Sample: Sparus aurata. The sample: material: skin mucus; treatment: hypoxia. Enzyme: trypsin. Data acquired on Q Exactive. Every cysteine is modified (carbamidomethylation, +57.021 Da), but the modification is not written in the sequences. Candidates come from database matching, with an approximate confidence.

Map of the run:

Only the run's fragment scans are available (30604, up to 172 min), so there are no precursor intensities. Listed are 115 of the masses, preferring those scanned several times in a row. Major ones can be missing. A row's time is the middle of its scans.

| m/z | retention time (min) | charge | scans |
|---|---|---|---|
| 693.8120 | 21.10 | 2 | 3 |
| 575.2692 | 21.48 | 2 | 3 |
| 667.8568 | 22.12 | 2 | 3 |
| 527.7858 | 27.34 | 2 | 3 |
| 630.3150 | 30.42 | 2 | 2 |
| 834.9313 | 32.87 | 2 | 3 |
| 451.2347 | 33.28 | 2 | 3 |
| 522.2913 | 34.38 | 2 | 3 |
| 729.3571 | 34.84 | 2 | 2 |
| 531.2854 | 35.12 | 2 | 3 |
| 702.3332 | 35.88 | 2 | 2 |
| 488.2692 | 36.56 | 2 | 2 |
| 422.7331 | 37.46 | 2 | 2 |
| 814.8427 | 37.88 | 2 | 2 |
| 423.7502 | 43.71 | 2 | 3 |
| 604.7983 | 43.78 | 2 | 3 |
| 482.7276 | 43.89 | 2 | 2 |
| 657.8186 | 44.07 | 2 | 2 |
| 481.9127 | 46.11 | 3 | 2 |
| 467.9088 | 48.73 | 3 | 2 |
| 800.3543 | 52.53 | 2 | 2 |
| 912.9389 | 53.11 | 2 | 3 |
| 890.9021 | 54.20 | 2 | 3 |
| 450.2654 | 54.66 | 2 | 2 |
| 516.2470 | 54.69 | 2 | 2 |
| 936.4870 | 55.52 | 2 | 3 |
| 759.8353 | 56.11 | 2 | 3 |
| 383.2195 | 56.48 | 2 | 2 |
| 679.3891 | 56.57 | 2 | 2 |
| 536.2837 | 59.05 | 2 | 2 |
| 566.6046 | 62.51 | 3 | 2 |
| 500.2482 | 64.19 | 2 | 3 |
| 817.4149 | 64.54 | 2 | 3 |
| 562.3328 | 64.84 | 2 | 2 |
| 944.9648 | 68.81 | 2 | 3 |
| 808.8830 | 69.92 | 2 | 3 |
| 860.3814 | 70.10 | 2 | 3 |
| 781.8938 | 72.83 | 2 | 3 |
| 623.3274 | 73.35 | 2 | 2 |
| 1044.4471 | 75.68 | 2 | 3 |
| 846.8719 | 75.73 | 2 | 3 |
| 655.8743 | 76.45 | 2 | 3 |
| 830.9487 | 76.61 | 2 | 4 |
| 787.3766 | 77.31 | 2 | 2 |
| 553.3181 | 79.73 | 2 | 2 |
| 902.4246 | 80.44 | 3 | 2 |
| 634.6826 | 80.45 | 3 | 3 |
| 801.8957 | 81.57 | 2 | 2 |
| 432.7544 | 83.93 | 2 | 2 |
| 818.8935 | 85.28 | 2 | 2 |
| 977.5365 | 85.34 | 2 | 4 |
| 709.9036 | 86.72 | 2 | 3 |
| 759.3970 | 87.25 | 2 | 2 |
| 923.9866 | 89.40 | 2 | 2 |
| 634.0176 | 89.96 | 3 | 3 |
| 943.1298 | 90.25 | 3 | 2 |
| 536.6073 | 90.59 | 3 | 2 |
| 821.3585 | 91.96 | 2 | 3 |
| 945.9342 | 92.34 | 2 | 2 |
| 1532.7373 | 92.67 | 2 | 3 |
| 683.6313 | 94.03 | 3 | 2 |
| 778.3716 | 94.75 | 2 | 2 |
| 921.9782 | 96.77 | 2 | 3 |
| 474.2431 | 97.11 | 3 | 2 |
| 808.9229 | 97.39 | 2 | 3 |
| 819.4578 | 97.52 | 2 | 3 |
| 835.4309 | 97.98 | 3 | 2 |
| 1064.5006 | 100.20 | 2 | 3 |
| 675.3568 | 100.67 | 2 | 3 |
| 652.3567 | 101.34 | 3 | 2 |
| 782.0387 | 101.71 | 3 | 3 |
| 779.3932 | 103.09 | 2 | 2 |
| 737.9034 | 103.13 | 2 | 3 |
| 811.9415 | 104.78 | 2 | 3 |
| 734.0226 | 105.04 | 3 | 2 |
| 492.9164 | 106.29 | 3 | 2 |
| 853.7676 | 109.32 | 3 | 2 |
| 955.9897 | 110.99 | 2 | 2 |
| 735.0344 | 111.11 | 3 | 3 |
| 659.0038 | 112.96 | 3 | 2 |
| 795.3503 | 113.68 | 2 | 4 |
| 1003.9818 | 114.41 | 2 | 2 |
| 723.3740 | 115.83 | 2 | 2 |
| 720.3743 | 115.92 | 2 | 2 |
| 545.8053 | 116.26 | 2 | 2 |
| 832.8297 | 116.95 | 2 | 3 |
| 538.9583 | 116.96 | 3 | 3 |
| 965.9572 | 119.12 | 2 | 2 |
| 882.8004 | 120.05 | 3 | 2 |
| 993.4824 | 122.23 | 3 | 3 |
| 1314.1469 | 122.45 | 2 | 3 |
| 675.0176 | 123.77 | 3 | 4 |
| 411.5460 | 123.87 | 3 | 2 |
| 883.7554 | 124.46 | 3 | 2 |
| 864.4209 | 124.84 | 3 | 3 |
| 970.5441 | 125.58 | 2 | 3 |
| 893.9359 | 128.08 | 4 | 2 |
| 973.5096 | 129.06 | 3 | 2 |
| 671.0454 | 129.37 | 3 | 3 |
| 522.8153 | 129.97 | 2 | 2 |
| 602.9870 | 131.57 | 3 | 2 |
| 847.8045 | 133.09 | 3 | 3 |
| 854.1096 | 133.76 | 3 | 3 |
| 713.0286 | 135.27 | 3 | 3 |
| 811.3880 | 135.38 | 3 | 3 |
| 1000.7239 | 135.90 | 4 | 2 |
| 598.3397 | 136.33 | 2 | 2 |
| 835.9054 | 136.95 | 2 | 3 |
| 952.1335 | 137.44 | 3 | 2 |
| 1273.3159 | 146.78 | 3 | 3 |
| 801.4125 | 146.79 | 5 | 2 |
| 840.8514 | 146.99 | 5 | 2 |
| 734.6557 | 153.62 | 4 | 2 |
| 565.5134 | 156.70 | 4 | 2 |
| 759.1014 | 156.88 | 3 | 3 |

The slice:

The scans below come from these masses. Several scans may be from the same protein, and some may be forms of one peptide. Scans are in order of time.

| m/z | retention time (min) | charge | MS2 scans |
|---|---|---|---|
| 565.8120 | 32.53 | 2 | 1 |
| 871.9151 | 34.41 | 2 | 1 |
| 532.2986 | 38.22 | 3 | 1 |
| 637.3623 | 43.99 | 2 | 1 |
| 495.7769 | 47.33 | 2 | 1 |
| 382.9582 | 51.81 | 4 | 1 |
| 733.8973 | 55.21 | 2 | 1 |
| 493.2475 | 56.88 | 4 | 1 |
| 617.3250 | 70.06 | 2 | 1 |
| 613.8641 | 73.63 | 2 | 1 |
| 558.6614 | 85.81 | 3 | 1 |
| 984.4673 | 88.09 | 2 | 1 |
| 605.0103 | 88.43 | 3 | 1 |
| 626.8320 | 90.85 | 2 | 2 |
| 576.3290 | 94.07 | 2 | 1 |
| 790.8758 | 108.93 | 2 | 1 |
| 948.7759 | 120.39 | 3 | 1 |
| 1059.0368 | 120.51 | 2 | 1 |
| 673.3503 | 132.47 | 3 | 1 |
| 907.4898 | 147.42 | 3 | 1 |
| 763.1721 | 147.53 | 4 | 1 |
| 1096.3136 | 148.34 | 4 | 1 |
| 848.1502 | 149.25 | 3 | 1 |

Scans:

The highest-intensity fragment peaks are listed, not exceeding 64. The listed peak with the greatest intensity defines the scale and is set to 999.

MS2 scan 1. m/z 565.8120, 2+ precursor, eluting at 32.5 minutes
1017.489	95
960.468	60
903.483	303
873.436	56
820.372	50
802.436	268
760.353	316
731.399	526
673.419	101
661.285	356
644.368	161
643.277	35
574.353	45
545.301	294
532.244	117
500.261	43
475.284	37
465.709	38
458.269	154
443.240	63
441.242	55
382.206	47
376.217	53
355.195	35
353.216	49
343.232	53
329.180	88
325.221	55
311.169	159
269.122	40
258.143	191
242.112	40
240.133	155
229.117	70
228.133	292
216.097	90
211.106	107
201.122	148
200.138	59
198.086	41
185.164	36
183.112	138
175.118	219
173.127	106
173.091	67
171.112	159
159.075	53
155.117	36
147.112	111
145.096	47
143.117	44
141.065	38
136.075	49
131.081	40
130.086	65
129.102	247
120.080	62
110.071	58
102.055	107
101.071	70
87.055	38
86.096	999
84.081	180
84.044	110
Fragment assignments:
86.10,L/I immonium
87.06,N immonium
131.08,int AS-CO
141.07,int AS-H2O
145.10,int TA-CO
159.08,int AS
173.09,int TA
175.12,y1
198.09,int NT-H2O
200.14,a2
211.11,b2-NH3
216.10,int NT
228.13,b2
240.13,int ASV-H2O
258.14,int ASV
311.17,b3-H2O
329.18,b3
382.21,b4-H2O
441.24,y4-NH3
443.24,y9-H2O++
458.27,y4
500.26,y10-H2O++
545.30,y5
644.37,y6
731.40,y7
802.44,y8
903.48,y9
Putative peptide: LNTASVSPSVR
Certainty: almost certain, 99%

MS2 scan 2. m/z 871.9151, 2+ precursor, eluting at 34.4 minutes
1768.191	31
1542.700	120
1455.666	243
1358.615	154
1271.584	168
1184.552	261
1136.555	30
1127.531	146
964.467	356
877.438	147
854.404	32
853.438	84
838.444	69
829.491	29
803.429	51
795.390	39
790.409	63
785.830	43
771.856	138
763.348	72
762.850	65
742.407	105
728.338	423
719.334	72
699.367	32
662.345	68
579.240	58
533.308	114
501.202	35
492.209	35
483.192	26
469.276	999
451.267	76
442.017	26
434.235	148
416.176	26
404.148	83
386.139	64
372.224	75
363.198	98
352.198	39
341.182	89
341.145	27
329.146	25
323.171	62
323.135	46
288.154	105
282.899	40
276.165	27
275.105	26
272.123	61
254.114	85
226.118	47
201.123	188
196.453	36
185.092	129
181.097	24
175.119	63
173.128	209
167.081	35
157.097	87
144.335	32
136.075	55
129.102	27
Fragment assignments:
136.08,Y immonium
157.10,int SP-CO
167.08,int SP-H2O
173.13,a2
175.12,y1
185.09,int SP
201.12,b2
254.11,int SPS-H2O
272.12,int SPS
276.17,y2
288.15,b3
329.15,int PSSG
363.20,y3
434.24,y4
492.21,int PSSGY
533.31,y5
579.24,int PSSGYS
662.35,y6
719.33,y14-H2O++
728.34,y14++
762.85,y15-H2O++
763.35,y15-NH3++
771.86,y15++
790.41,y7
877.44,y8
964.47,y9
1127.53,y10
1184.55,y11
1271.58,y12
1358.62,y13
1455.67,y14
1542.70,y15
Putative peptide: TVSPSSGYSSQEVASTR
Certainty: almost certain, 99%

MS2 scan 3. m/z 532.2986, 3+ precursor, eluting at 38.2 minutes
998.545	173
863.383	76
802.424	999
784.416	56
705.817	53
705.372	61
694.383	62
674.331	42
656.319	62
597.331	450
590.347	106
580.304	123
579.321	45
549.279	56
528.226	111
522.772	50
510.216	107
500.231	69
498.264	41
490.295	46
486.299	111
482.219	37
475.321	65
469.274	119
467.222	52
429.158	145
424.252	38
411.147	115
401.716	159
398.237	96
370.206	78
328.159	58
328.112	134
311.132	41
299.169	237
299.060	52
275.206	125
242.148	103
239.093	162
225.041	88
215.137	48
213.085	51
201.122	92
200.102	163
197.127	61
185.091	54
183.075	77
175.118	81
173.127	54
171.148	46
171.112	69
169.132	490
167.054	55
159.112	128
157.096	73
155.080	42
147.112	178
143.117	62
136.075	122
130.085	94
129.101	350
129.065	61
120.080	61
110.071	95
Fragment assignments:
129.10,a2
130.09,y1-NH3
143.12,int GL-CO
147.11,y1
157.10,b2
169.13,int PV-CO
171.11,int GL
173.13,int TV-CO
185.09,int PD-CO
197.13,int PV
200.10,int QA
201.12,int TV
213.09,int PD
242.15,int LQ
275.21,y2
299.17,int GLQ
328.11,int PDD
328.16,int QAQ
370.21,int GLQA
398.24,b4
401.72,y7++
429.16,int PDDT
469.27,b5
475.32,y4
528.23,int PDDTV
579.32,b6-H2O
580.30,b6-NH3
590.35,y5
597.33,b6
656.32,int PDDTVK
694.38,b7
705.37,y6
784.42,y7-H2O
802.42,y7
998.55,y9
Putative peptide: VGLQAQPVPDDTVKK
Certainty: almost certain, 99%

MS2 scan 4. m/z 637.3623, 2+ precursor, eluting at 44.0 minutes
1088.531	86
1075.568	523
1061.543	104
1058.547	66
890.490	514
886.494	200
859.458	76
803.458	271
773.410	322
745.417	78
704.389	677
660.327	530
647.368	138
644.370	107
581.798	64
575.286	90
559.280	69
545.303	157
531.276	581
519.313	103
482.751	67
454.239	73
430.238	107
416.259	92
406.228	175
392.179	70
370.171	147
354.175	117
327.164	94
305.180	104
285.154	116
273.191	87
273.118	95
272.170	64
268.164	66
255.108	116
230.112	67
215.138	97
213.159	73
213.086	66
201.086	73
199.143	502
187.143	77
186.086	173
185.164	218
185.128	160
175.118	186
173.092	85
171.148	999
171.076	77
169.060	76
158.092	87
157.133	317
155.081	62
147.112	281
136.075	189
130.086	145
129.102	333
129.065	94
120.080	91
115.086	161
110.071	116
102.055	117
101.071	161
Fragment assignments:
101.07,Q immonium
129.10,y1-H2O
130.09,y1-NH3
147.11,y1
171.15,a2
186.09,int GGA
199.14,b2
255.11,int GQS-H2O
273.12,int GQS
285.15,int VGQ
305.18,y3
406.23,y4
519.31,y5
647.37,y7
704.39,y8
803.46,y9
890.49,y10
1058.55,y12-NH3
1075.57,y12
Putative peptide: VVGQSVGGALTSAK
Certainty: almost certain, 99%

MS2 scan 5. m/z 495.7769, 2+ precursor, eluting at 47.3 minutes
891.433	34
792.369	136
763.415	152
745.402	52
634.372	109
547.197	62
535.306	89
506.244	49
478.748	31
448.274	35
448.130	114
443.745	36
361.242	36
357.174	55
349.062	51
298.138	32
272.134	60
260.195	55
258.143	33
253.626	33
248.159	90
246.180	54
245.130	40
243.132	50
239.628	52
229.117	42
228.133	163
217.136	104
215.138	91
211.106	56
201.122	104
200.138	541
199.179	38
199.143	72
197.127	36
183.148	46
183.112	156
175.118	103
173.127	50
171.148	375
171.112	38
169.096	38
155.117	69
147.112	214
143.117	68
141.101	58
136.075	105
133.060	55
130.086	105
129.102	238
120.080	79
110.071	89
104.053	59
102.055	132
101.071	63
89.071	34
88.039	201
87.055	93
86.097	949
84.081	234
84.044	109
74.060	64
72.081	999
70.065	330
Fragment assignments:
72.08,V immonium
74.06,T immonium
84.04,E-H2O immonium
84.08,K-NH3 immonium
86.10,L/I immonium
87.06,a1
102.06,E immonium
129.10,y1-H2O
130.09,y1-NH3
147.11,y1
173.13,int SL-CO
183.11,int SL-H2O
197.13,int LT-H2O
200.14,a2
201.12,int SL
211.11,b2-NH3
215.14,int LT
228.13,b2
229.12,int EV
243.13,int LE
248.16,y2
357.17,b3
361.24,y3
448.27,y4
535.31,y5
634.37,y6
745.40,y7-H2O
763.42,y7
Putative peptide: NLEVSSLTK
Certainty: almost certain, 99%

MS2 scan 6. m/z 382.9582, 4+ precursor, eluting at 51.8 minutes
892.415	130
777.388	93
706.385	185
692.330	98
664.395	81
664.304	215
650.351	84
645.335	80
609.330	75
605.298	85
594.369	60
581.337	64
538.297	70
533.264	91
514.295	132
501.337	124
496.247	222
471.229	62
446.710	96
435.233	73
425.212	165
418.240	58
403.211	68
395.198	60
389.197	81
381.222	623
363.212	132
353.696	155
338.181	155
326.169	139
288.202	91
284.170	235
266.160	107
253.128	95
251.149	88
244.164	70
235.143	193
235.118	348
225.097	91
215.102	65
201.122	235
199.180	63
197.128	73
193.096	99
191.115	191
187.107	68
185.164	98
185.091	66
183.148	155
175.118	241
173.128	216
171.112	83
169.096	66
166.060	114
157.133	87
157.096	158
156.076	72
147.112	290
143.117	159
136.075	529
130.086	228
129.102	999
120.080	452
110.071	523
Fragment assignments:
110.07,H immonium
129.10,y1-H2O
130.09,y1-NH3
147.11,y1
173.13,a2
191.12,y3++
201.12,b2
266.16,y2-H2O
284.17,y2
326.17,int PID
338.18,int SLH
353.70,y6++
363.21,y3-H2O
381.22,y3
403.21,b8-H2O++
425.21,int SLHS
435.23,int LHSP
496.25,y4
538.30,b5
609.33,y5
706.39,y6
Putative peptide: LSLHSPTSPIDPHK
Certainty: almost certain, 99%

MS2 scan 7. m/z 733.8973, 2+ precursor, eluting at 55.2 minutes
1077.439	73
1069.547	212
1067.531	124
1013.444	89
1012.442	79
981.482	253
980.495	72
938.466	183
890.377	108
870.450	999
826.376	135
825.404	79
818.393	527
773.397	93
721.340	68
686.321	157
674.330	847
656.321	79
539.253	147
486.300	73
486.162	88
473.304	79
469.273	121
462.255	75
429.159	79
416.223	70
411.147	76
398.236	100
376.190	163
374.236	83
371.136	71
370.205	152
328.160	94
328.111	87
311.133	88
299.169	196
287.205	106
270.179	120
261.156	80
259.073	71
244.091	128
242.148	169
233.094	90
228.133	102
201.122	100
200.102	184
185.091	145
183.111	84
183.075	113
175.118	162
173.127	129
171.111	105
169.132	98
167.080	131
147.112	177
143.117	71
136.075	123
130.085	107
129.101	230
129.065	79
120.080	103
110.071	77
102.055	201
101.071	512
Against scan 3, the neutral mass is about 128.09 Da lighter. Recurring here: that scan's b4, b5 and y1. Shifted by that mass: that scan's y5 to 462.26 (y4 here), y7 to 674.33 (y6 here), y9 to 870.45 (y8 here).
Fragment assignments:
101.07,Q immonium
129.10,a2
130.09,y1-NH3
147.11,y1
270.18,b3
299.17,int GLQ
328.11,int PDD
328.16,int QAQ
370.21,int GLQA
398.24,b4
429.16,int PDDT
462.26,y4
469.27,b5
656.32,y6-H2O
674.33,y6
773.40,y7
870.45,y8
980.50,y9-H2O
981.48,y9-NH3
1069.55,y10
Putative peptide: VGLQAQPVPDDTVK
Certainty: almost certain, 99%
Likely also present: EMQDAGM[+15.9949]FYSNR (2+, m/z 732.80): y1 175.12, y3 376.19, y4 539.25, y5 686.32, y7 890.38

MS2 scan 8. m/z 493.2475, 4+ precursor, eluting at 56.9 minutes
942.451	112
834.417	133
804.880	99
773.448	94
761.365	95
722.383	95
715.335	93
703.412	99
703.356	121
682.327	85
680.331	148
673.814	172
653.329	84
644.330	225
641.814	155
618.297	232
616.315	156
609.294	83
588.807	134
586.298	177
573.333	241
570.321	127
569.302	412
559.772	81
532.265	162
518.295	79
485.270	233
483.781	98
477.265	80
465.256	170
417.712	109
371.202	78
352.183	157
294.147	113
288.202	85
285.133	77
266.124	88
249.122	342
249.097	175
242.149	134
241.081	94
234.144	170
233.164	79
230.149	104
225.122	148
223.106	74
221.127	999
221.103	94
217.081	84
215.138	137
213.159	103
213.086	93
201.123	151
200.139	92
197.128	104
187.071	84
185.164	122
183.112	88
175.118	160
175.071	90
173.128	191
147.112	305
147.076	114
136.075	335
Fragment assignments:
147.11,y1
221.13,a2
234.14,y2
249.12,b2
371.20,y3
417.71,y7++
532.27,y9++
569.30,y5
588.81,y10++
653.33,y11++
680.33,y6-NH3
761.37,y13++
804.88,y14++
834.42,y7
Putative peptide: TFLSSEELTQHQPTHSK
Certainty: almost certain, 99%

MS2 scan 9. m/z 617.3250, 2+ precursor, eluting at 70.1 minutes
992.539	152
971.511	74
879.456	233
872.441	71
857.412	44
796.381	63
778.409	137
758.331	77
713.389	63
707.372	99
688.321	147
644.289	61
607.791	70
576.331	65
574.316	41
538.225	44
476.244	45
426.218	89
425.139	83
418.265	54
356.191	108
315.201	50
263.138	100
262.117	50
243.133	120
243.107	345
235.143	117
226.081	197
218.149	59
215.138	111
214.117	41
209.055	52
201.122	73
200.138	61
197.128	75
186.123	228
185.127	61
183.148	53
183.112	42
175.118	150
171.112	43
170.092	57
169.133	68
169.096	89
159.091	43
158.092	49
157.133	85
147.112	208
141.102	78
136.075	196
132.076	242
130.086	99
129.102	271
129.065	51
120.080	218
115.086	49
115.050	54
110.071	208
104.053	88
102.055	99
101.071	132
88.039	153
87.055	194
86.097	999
Fragment assignments:
86.10,L/I immonium
88.04,D immonium
102.06,E immonium
136.08,Y immonium
158.09,y1-NH3
175.12,y1
235.14,a2
263.14,b2
476.24,y4
688.32,y6
872.44,y8
971.51,y9
Putative peptide: VYVALPDAETR
Certainty: almost certain, 99%

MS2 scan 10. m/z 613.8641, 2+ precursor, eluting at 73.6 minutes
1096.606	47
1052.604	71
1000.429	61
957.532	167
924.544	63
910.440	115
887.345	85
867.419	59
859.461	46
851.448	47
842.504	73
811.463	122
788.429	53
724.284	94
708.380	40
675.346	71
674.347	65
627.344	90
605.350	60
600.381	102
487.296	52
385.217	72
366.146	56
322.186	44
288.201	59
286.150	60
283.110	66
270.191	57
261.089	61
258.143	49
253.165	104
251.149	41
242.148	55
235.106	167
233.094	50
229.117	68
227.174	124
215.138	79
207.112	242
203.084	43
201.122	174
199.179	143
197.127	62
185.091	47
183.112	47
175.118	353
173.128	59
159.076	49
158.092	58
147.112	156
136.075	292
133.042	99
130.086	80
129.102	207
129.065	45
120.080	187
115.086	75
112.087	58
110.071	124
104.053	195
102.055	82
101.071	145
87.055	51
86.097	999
Fragment assignments:
86.10,L/I immonium
101.07,Q immonium
102.06,E immonium
112.09,R-NH3 immonium
158.09,y1-NH3
175.12,y1
253.17,b2-NH3
270.19,b2
286.15,y2-NH3
385.22,b3
487.30,y4
600.38,y5
605.35,precursor-NH3++
627.34,b5
811.46,b7
842.50,y7
924.54,b8
957.53,y8
1052.60,b9
1096.61,y9-NH3
Putative peptide: IRDLELALQR
Certainty: almost certain, 99%

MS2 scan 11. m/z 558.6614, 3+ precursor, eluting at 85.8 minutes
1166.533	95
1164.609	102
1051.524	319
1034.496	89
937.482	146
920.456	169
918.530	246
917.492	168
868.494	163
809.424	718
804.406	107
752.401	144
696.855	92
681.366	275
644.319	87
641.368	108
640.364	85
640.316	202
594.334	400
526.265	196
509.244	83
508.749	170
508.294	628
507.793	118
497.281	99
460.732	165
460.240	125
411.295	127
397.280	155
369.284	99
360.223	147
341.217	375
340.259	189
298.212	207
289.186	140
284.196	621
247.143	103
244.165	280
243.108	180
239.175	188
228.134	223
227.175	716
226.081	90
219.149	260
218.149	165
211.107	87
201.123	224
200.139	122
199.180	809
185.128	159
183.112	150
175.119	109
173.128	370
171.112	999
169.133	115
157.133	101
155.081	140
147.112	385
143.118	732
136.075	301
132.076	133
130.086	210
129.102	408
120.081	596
Fragment assignments:
129.10,y1-H2O
130.09,y1-NH3
143.12,a2
147.11,y1
157.13,int AL-CO
171.11,b2
185.13,int AL
199.18,int LL-CO
200.14,y2-H2O
201.12,y2-NH3
218.15,y2
227.18,int LL
228.13,int LN
243.11,int NQ
284.20,b3
289.19,y3
298.21,int ALL
340.26,int LLL
341.22,int LLN
360.22,y4
369.28,a4
397.28,b4
411.30,int ALLL
460.24,y10-H2O++
460.73,y10-NH3++
497.28,y5
526.27,y11++
594.33,y6
681.37,y7
752.40,y8
809.42,y9
920.46,y10-NH3
937.48,y10
1034.50,y11-NH3
1051.52,y11
1164.61,y12
Putative peptide: VALLLLNQGASPHAAAK
Certainty: almost certain, 99%

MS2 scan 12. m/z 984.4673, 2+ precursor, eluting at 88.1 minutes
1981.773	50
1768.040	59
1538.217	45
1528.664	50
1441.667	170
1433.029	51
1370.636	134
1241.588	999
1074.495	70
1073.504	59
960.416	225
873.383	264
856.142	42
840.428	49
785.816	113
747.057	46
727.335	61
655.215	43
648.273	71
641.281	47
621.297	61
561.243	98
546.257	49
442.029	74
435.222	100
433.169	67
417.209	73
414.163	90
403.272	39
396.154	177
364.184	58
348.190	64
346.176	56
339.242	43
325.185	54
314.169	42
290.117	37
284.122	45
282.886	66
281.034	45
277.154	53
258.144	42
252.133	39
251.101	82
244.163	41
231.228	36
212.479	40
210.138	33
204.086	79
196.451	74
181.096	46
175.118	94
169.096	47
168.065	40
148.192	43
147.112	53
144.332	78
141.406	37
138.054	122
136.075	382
Fragment assignments:
136.08,Y immonium
169.10,int PA
175.12,y1
251.10,b2
277.15,int YL
314.17,int LAE
346.18,int SYL-H2O
348.19,int YLA
364.18,int SYL
396.15,b3-H2O
414.16,b3
435.22,int SYLA
561.24,y4
621.30,y11++
648.27,y5
873.38,y7
960.42,y8
1073.50,y9
1241.59,y11
1370.64,y12
1441.67,y13
Putative peptide: YSYLAEPALSPQSPCER
Certainty: highly likely, 90%

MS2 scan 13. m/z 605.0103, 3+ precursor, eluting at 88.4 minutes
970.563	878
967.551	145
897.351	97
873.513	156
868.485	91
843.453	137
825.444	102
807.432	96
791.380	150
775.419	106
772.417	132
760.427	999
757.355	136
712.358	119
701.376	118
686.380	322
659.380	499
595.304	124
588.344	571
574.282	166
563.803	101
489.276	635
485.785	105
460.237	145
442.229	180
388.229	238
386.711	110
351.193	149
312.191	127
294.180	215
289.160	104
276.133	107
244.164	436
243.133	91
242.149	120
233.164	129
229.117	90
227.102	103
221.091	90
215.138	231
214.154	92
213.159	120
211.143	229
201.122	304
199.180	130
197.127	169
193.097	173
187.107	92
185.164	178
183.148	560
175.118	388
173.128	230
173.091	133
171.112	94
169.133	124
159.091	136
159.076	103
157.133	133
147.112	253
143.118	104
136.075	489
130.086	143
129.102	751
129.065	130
Fragment assignments:
143.12,int AV-CO
159.08,int TG
171.11,int AV
173.09,int TA
173.13,a2
175.12,y1
183.15,int PI-CO
197.13,int TI-H2O
201.12,b2
211.14,int PI
214.15,int IQ-CO
215.14,int TI
242.15,int IQ
289.16,y2
294.18,int PIT-H2O
312.19,int PIT
388.23,y3
442.23,b5-H2O
460.24,b5
485.79,y9++
489.28,y4
588.34,y5
659.38,y6
701.38,b7
760.43,y7
772.42,b8
825.44,b9-H2O
843.45,b9
873.51,y8
970.56,y9
Putative peptide: ISTGTIQAAPITAVTVNR
Certainty: almost certain, 99%

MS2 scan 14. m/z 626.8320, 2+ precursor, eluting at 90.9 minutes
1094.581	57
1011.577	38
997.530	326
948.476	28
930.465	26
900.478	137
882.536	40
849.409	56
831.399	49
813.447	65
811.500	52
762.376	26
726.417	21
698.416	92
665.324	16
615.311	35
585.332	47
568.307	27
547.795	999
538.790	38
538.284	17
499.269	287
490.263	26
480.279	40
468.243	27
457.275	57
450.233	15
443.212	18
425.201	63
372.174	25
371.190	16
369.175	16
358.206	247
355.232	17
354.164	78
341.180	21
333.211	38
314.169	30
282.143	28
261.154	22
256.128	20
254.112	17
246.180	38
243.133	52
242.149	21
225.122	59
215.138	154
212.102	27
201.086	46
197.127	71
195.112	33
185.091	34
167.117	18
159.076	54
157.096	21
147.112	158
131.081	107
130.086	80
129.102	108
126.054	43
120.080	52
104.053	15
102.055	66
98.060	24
Fragment assignments:
120.08,F immonium
129.10,y1-H2O
130.09,y1-NH3
131.08,a2
147.11,y1
157.10,int PS-CO
159.08,b2
167.12,int PP-CO
185.09,int PS
195.11,int PP
246.18,y2
256.13,b3
282.14,int PPS
333.21,y3
369.18,int PPSS
371.19,int PSSV
468.24,int PPSSV
480.28,y4
490.26,y9-H2O++
499.27,y9++
538.79,y10-H2O++
547.80,y10++
615.31,int PPSSVF
665.32,int PSSVFF
726.42,y6
813.45,y7
900.48,y8
997.53,y9
1094.58,y10
Putative peptide: SAPPSSVFFSVK
Certainty: almost certain, 99%
Likely also present: ELEALIQVPNK (2+, m/z 627.36): b2 243.13, y2 261.15, y3 358.21, b3 372.17, b4 443.21, y4 457.28, y5 585.33, y6 698.42, y7 811.50, y8 882.54, y9 1011.58

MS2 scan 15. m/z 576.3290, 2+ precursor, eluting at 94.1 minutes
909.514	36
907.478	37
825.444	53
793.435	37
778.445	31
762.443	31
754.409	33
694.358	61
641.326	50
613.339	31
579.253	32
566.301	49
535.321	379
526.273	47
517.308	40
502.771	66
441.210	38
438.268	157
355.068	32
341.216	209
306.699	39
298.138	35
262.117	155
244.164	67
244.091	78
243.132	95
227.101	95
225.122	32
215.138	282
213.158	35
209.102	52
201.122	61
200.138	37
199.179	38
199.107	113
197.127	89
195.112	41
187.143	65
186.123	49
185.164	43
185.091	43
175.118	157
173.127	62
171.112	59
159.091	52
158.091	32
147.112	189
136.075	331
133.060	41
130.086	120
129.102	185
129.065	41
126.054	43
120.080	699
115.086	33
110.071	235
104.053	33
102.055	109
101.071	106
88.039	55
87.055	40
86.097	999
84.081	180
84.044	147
Fragment assignments:
84.04,E-H2O immonium
84.08,K-NH3 immonium
86.10,L/I immonium
87.06,N immonium
102.06,a1
120.08,F immonium
129.10,y1-H2O
130.09,y1-NH3
147.11,y1
195.11,int PP
215.14,a2
225.12,b2-H2O
243.13,b2
244.16,y2
262.12,int FN
341.22,y3
438.27,y4
535.32,y5
762.44,y7
909.51,y8
Putative peptide: ELFNIPPPPK
Certainty: almost certain, 99%

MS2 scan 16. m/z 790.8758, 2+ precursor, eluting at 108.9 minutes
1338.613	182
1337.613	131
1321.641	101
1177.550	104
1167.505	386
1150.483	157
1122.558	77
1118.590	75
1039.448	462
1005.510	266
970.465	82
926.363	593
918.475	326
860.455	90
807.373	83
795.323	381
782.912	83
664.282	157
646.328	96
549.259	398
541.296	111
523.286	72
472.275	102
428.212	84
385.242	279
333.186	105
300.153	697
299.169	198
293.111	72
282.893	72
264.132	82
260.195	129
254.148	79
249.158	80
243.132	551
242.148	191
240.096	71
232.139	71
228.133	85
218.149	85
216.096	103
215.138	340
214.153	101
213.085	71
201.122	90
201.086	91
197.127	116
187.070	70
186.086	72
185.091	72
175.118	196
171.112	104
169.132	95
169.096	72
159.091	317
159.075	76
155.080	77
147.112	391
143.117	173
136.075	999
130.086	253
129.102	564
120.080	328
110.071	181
Fragment assignments:
175.12,y1
215.14,a2
232.14,y2
243.13,b2
299.17,int GIQ
300.15,b3
333.19,y3
428.21,int EGIQ
523.29,b5-H2O
541.30,b5
549.26,y5
664.28,y6
795.32,y7
926.36,y8
1039.45,y9
1150.48,y10-NH3
1167.51,y10
1337.61,y12
1338.61,y12 isotope
Putative peptide: IEGIQLMMDSETGR with an M+1 precursor
Certainty: highly likely, 90%

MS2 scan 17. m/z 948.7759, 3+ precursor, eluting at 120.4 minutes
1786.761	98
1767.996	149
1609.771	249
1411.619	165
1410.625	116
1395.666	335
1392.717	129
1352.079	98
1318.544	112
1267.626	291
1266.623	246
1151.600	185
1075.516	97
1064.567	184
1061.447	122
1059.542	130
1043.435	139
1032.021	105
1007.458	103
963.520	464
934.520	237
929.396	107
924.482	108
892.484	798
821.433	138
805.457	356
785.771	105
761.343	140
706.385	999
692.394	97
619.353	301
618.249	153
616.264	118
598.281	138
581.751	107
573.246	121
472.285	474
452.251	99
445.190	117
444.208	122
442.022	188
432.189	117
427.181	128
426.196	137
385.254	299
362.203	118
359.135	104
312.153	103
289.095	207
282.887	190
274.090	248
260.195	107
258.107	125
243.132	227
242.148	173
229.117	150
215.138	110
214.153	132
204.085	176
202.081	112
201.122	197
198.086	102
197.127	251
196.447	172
Fragment assignments:
201.12,int SL
214.15,a2
215.14,int LE-CO
229.12,int ID
242.15,b2
243.13,int LE
385.25,y3
426.20,b4-H2O
427.18,b4-NH3
432.19,int PGYN
444.21,b4
445.19,int SLED
472.29,y4
598.28,b6
618.25,int PGYNAD
619.35,y5
706.39,y6
761.34,b7
805.46,y7
892.48,y8
929.40,b9-NH3
963.52,y9
1043.44,b10-H2O
1061.45,b10
1064.57,y10
1151.60,y11
1266.62,y12
1267.63,y12 isotope
1318.54,b13-H2O
1395.67,y13
Putative peptide: QIDSPGYNADTSSLEDSTASVSFSPIR
Certainty: almost certain, 99%
Likely also present: CQGCDETIIEGDFIIK (2+, m/z 949.44): y2 260.20, b2 289.10, y6 692.39, y7 821.43, y8 934.52, y12 1392.72, y14 1609.77

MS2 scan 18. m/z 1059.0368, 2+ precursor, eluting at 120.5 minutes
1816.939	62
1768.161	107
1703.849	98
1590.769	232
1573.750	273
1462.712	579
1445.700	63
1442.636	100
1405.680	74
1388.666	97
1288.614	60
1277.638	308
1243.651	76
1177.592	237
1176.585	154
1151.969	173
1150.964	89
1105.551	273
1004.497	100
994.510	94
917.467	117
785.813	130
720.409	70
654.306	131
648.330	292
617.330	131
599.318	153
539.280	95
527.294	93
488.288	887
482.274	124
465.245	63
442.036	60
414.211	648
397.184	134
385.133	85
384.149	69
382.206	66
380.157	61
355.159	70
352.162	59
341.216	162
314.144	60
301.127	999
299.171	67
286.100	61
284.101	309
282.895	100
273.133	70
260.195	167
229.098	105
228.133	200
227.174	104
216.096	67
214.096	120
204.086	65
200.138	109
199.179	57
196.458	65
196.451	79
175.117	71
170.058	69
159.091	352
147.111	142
Fragment assignments:
147.11,y1
159.09,W immonium
199.18,int LL-CO
200.14,int NL-CO
227.17,int LL
228.13,int NL
229.10,int PM
260.20,y2
273.13,a2
284.10,b2-NH3
299.17,int LQG
301.13,b2
314.14,int QGQ
341.22,int NLL
397.18,b3-NH3
414.21,b3
488.29,y4
527.29,b4
599.32,y5-H2O
617.33,y5
917.47,y8
994.51,b9-H2O
1004.50,y9
1105.55,y10
1176.59,y11
1277.64,y12
1388.67,y13-NH3
1405.68,y13
1445.70,y14-NH3
1462.71,y14
1573.75,y15-NH3
1590.77,y15
1703.85,y16
1816.94,y17
Putative peptide: WNLLQGQTATSSNVEPMLK
Certainty: almost certain, 99%

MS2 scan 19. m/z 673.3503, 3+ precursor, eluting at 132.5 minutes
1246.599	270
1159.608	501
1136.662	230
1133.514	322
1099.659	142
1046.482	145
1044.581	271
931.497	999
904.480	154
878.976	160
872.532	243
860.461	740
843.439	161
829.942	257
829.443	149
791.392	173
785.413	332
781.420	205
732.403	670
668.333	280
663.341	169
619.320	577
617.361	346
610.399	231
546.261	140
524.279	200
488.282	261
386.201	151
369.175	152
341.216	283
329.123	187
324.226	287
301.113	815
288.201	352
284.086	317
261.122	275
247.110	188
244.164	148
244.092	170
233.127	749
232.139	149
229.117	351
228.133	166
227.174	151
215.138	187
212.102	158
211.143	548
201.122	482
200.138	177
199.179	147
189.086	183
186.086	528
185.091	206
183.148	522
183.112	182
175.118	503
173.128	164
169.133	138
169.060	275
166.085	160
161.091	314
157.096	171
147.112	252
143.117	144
Fragment assignments:
147.11,y1
161.09,a2
189.09,b2
200.14,y2-H2O
201.12,y2-NH3
785.41,y14++
791.39,b14-NH3++
1046.48,y9
1133.51,y10
1246.60,y11
Putative peptide: TSPYPLILSFENHVDSAK
Certainty: highly likely, 90%

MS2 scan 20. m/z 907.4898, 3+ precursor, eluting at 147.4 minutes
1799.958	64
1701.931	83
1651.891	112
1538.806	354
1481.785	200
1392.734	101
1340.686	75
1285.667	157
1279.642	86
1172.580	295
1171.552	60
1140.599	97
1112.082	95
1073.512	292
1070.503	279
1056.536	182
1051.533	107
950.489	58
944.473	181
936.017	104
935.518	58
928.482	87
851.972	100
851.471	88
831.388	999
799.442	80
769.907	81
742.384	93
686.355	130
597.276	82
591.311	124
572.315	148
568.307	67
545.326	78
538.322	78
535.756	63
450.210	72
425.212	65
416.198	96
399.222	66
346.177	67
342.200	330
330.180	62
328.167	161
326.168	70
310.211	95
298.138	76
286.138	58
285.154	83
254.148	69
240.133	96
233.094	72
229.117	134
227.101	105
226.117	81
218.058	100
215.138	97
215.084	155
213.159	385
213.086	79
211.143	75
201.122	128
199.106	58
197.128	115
Fragment assignments:
197.13,int PV
201.12,int VE-CO
211.14,int IP
213.16,b2
226.12,int GPA
229.12,int VE
254.15,int VGP
286.14,int EVG
310.21,int PVI
342.20,b3
416.20,y7++
425.21,int PAGAQ
450.21,y4
538.32,int PVIVE
597.28,y5
769.91,y14++
831.39,y7
944.47,y8
1073.51,y9
1112.08,y21++
1140.60,y22++
1172.58,y10
1285.67,y11
1481.79,y13
1538.81,y14
1651.89,y15
Putative peptide: LVEVGPAGAQFLGPVIVEIPHFGSMR
Certainty: almost certain, 99%

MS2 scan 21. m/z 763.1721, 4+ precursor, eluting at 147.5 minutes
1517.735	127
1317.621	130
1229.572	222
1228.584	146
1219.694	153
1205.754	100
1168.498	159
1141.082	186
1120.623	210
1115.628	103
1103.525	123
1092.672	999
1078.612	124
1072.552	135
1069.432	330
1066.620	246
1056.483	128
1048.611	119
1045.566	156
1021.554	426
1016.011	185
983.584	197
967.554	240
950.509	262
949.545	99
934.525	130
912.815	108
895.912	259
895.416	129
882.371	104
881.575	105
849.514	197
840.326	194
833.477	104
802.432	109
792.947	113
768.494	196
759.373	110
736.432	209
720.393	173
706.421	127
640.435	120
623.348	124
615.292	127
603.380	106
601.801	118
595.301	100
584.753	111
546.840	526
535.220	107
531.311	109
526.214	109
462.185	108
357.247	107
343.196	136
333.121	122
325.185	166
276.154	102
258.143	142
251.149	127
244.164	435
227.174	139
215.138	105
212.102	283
Fragment assignments:
258.14,y2-H2O
276.15,y2
531.31,y5
601.80,y11++
759.37,y14++
802.43,y7
912.82,y26+++
950.51,y27+++
1016.01,y19++
1072.55,y20++
1103.53,y10
1141.08,y21++
1317.62,y12
1517.74,y14
Putative peptide: TVLGTAILHLTAVEISLDVDADRDGVVEK
Certainty: highly likely, 90%

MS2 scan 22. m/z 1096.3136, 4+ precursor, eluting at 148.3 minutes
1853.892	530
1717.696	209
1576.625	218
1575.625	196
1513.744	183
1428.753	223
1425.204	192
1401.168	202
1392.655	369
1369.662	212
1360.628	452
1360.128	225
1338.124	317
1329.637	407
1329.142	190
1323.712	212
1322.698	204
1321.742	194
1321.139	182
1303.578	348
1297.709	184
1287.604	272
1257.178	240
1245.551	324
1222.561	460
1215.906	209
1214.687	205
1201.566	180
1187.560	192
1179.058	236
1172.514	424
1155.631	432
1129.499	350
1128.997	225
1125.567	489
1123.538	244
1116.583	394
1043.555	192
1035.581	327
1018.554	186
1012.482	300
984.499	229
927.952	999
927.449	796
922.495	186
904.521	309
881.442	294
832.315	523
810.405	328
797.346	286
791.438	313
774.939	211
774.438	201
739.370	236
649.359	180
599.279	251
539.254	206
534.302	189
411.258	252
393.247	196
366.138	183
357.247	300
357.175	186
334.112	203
Fragment assignments:
357.18,b3
357.25,y3
411.26,int LLPS
599.28,b5
922.50,b8
927.45,y16++
927.95,y16++ isotope
1018.55,b9-NH3
1035.58,b9
1187.56,y20++
1287.60,y22++
1338.12,y23++
1513.74,y13
1853.89,y16
Putative peptide: NELNQPLLLPSLLVYTEAQ[+0.9840]DYIPNEHQEYAEALTNPIK
Certainty: about even, 55%
Could also be: NELNQPLLLPSLLVYTEAQDYIPNEHQEYAEALTNPIK with an M+1 precursor (less likely, 25%); NELNQPLLLPSLLVYTEAQDYIPN[+0.9840]EHQEYAEALTNPIK (less likely, 5%); other (less likely, 15%)

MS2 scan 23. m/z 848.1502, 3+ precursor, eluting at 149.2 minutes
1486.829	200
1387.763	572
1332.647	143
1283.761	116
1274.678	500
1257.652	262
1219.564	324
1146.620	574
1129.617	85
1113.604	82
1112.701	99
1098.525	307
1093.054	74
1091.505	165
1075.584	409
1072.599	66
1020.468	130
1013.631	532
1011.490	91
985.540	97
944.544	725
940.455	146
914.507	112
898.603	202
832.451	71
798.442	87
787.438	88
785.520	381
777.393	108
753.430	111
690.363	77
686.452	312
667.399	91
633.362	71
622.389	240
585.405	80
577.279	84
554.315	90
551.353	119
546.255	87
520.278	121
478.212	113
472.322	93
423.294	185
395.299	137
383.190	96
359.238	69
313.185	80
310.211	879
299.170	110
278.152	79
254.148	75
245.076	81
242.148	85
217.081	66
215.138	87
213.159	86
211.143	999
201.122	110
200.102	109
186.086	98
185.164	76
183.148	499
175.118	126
Fragment assignments:
175.12,y1
186.09,b2
299.17,b3
359.24,y3
383.19,b4-NH3
472.32,y4
585.41,y5
686.45,y6
785.52,y7
898.60,y8
914.51,b9-NH3
985.54,b10-NH3
1013.63,y9
1112.70,y10
1113.60,b11-NH3
1283.76,y12
Putative peptide: QGITPLHLAAQEGNVDIVTLLLAR
Certainty: almost certain, 99%

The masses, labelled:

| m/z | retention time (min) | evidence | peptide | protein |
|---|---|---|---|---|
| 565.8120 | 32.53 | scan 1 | LNTASVSPSVR | Proteoglycan 4-like (A0A671XEP0) |
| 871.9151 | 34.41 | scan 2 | TVSPSSGYSSQEVASTR | Proteoglycan 4-like (A0A671XEP0) |
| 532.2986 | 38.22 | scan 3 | VGLQAQPVPDDTVKK | ANK3 |
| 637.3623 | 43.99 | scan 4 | VVGQSVGGALTSAK | AVL9 |
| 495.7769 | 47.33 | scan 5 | NLEVSSLTK | Proteoglycan 4-like (A0A671XEP0) |
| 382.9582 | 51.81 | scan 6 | LSLHSPTSPIDPHK | Proteoglycan 4-like (A0A671XEP0) |
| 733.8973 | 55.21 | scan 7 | VGLQAQPVPDDTVK | ANK3 |
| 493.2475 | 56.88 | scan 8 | TFLSSEELTQHQPTHSK | znf576.2 |
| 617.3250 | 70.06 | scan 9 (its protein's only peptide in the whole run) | VYVALPDAETR | SPAST (rests on one peptide) |
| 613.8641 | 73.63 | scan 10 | IRDLELALQR | Intermediate filament protein ON3-like (A0A671YCQ4) |
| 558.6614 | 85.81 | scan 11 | VALLLLNQGASPHAAAK | ANK3 |
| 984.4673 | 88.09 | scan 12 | YSYLAEPALSPQSPCER | ANK3 |
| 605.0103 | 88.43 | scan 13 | ISTGTIQAAPITAVTVNR | Intermediate filament protein ON3-like (A0A671YCQ4) |
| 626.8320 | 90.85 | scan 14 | SAPPSSVFFSVK | PADI1 |
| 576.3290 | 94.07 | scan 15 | ELFNIPPPPK | Proteoglycan 4-like (A0A671XEP0) |
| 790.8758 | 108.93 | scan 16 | IEGIQLMMDSETGR with an M+1 precursor | - |
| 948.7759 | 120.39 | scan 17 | QIDSPGYNADTSSLEDSTASVSFSPIR | Proteoglycan 4-like (A0A671XEP0) |
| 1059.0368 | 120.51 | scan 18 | WNLLQGQTATSSNVEPMLK | Intermediate filament protein ON3-like (A0A671YCQ4) |
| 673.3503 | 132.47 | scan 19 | TSPYPLILSFENHVDSAK | PLCB3 |
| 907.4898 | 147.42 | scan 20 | LVEVGPAGAQFLGPVIVEIPHFGSMR | ANK3 |
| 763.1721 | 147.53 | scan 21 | TVLGTAILHLTAVEISLDVDADRDGVVEK | PADI1 |
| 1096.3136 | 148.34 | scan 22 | NELNQPLLLPSLLVYTEAQ[+0.9840]DYIPNEHQEYAEALTNPIK (uncertain) | PLCB3 |
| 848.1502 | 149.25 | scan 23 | QGITPLHLAAQEGNVDIVTLLLAR | ANK3 |

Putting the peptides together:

- Scans 1, 2, 5, 6, 15 and 17: 6 peptides of Proteoglycan 4-like (LOC115566136, A0A671XEP0). These scans cover residues 582-608, 646-662, 723-733, 737-746, 1595-1608 and 1642-1650 of its 1717 residues.
- Scans 3, 7, 11, 12, 20 and 23: 6 peptides of Ankyrin 3 (ANK3, A0A671XW42). These scans cover residues 523-539, 573-596, 939-964, 1070-1084 and 1335-1351 of its 1521 residues.
- Scans 10, 13 and 18: 3 peptides of Intermediate filament protein ON3-like (LOC115585627, A0A671YCQ4). These scans cover residues 33-50, 103-121 and 333-342 of its 424 residues.
- Scans 14 and 21: 2 peptides of protein-arginine deiminase (PADI1, A0A671YIK1). These scans cover residues 53-64 and 120-148 of its 696 residues.
- Scans 19 and 22: 2 peptides of 1-phosphatidylinositol 4,5-bisphosphate phosphodiesterase (PLCB3, A0A671Z1H4). These scans cover residues 413-430 and 814-851 of its 1270 residues.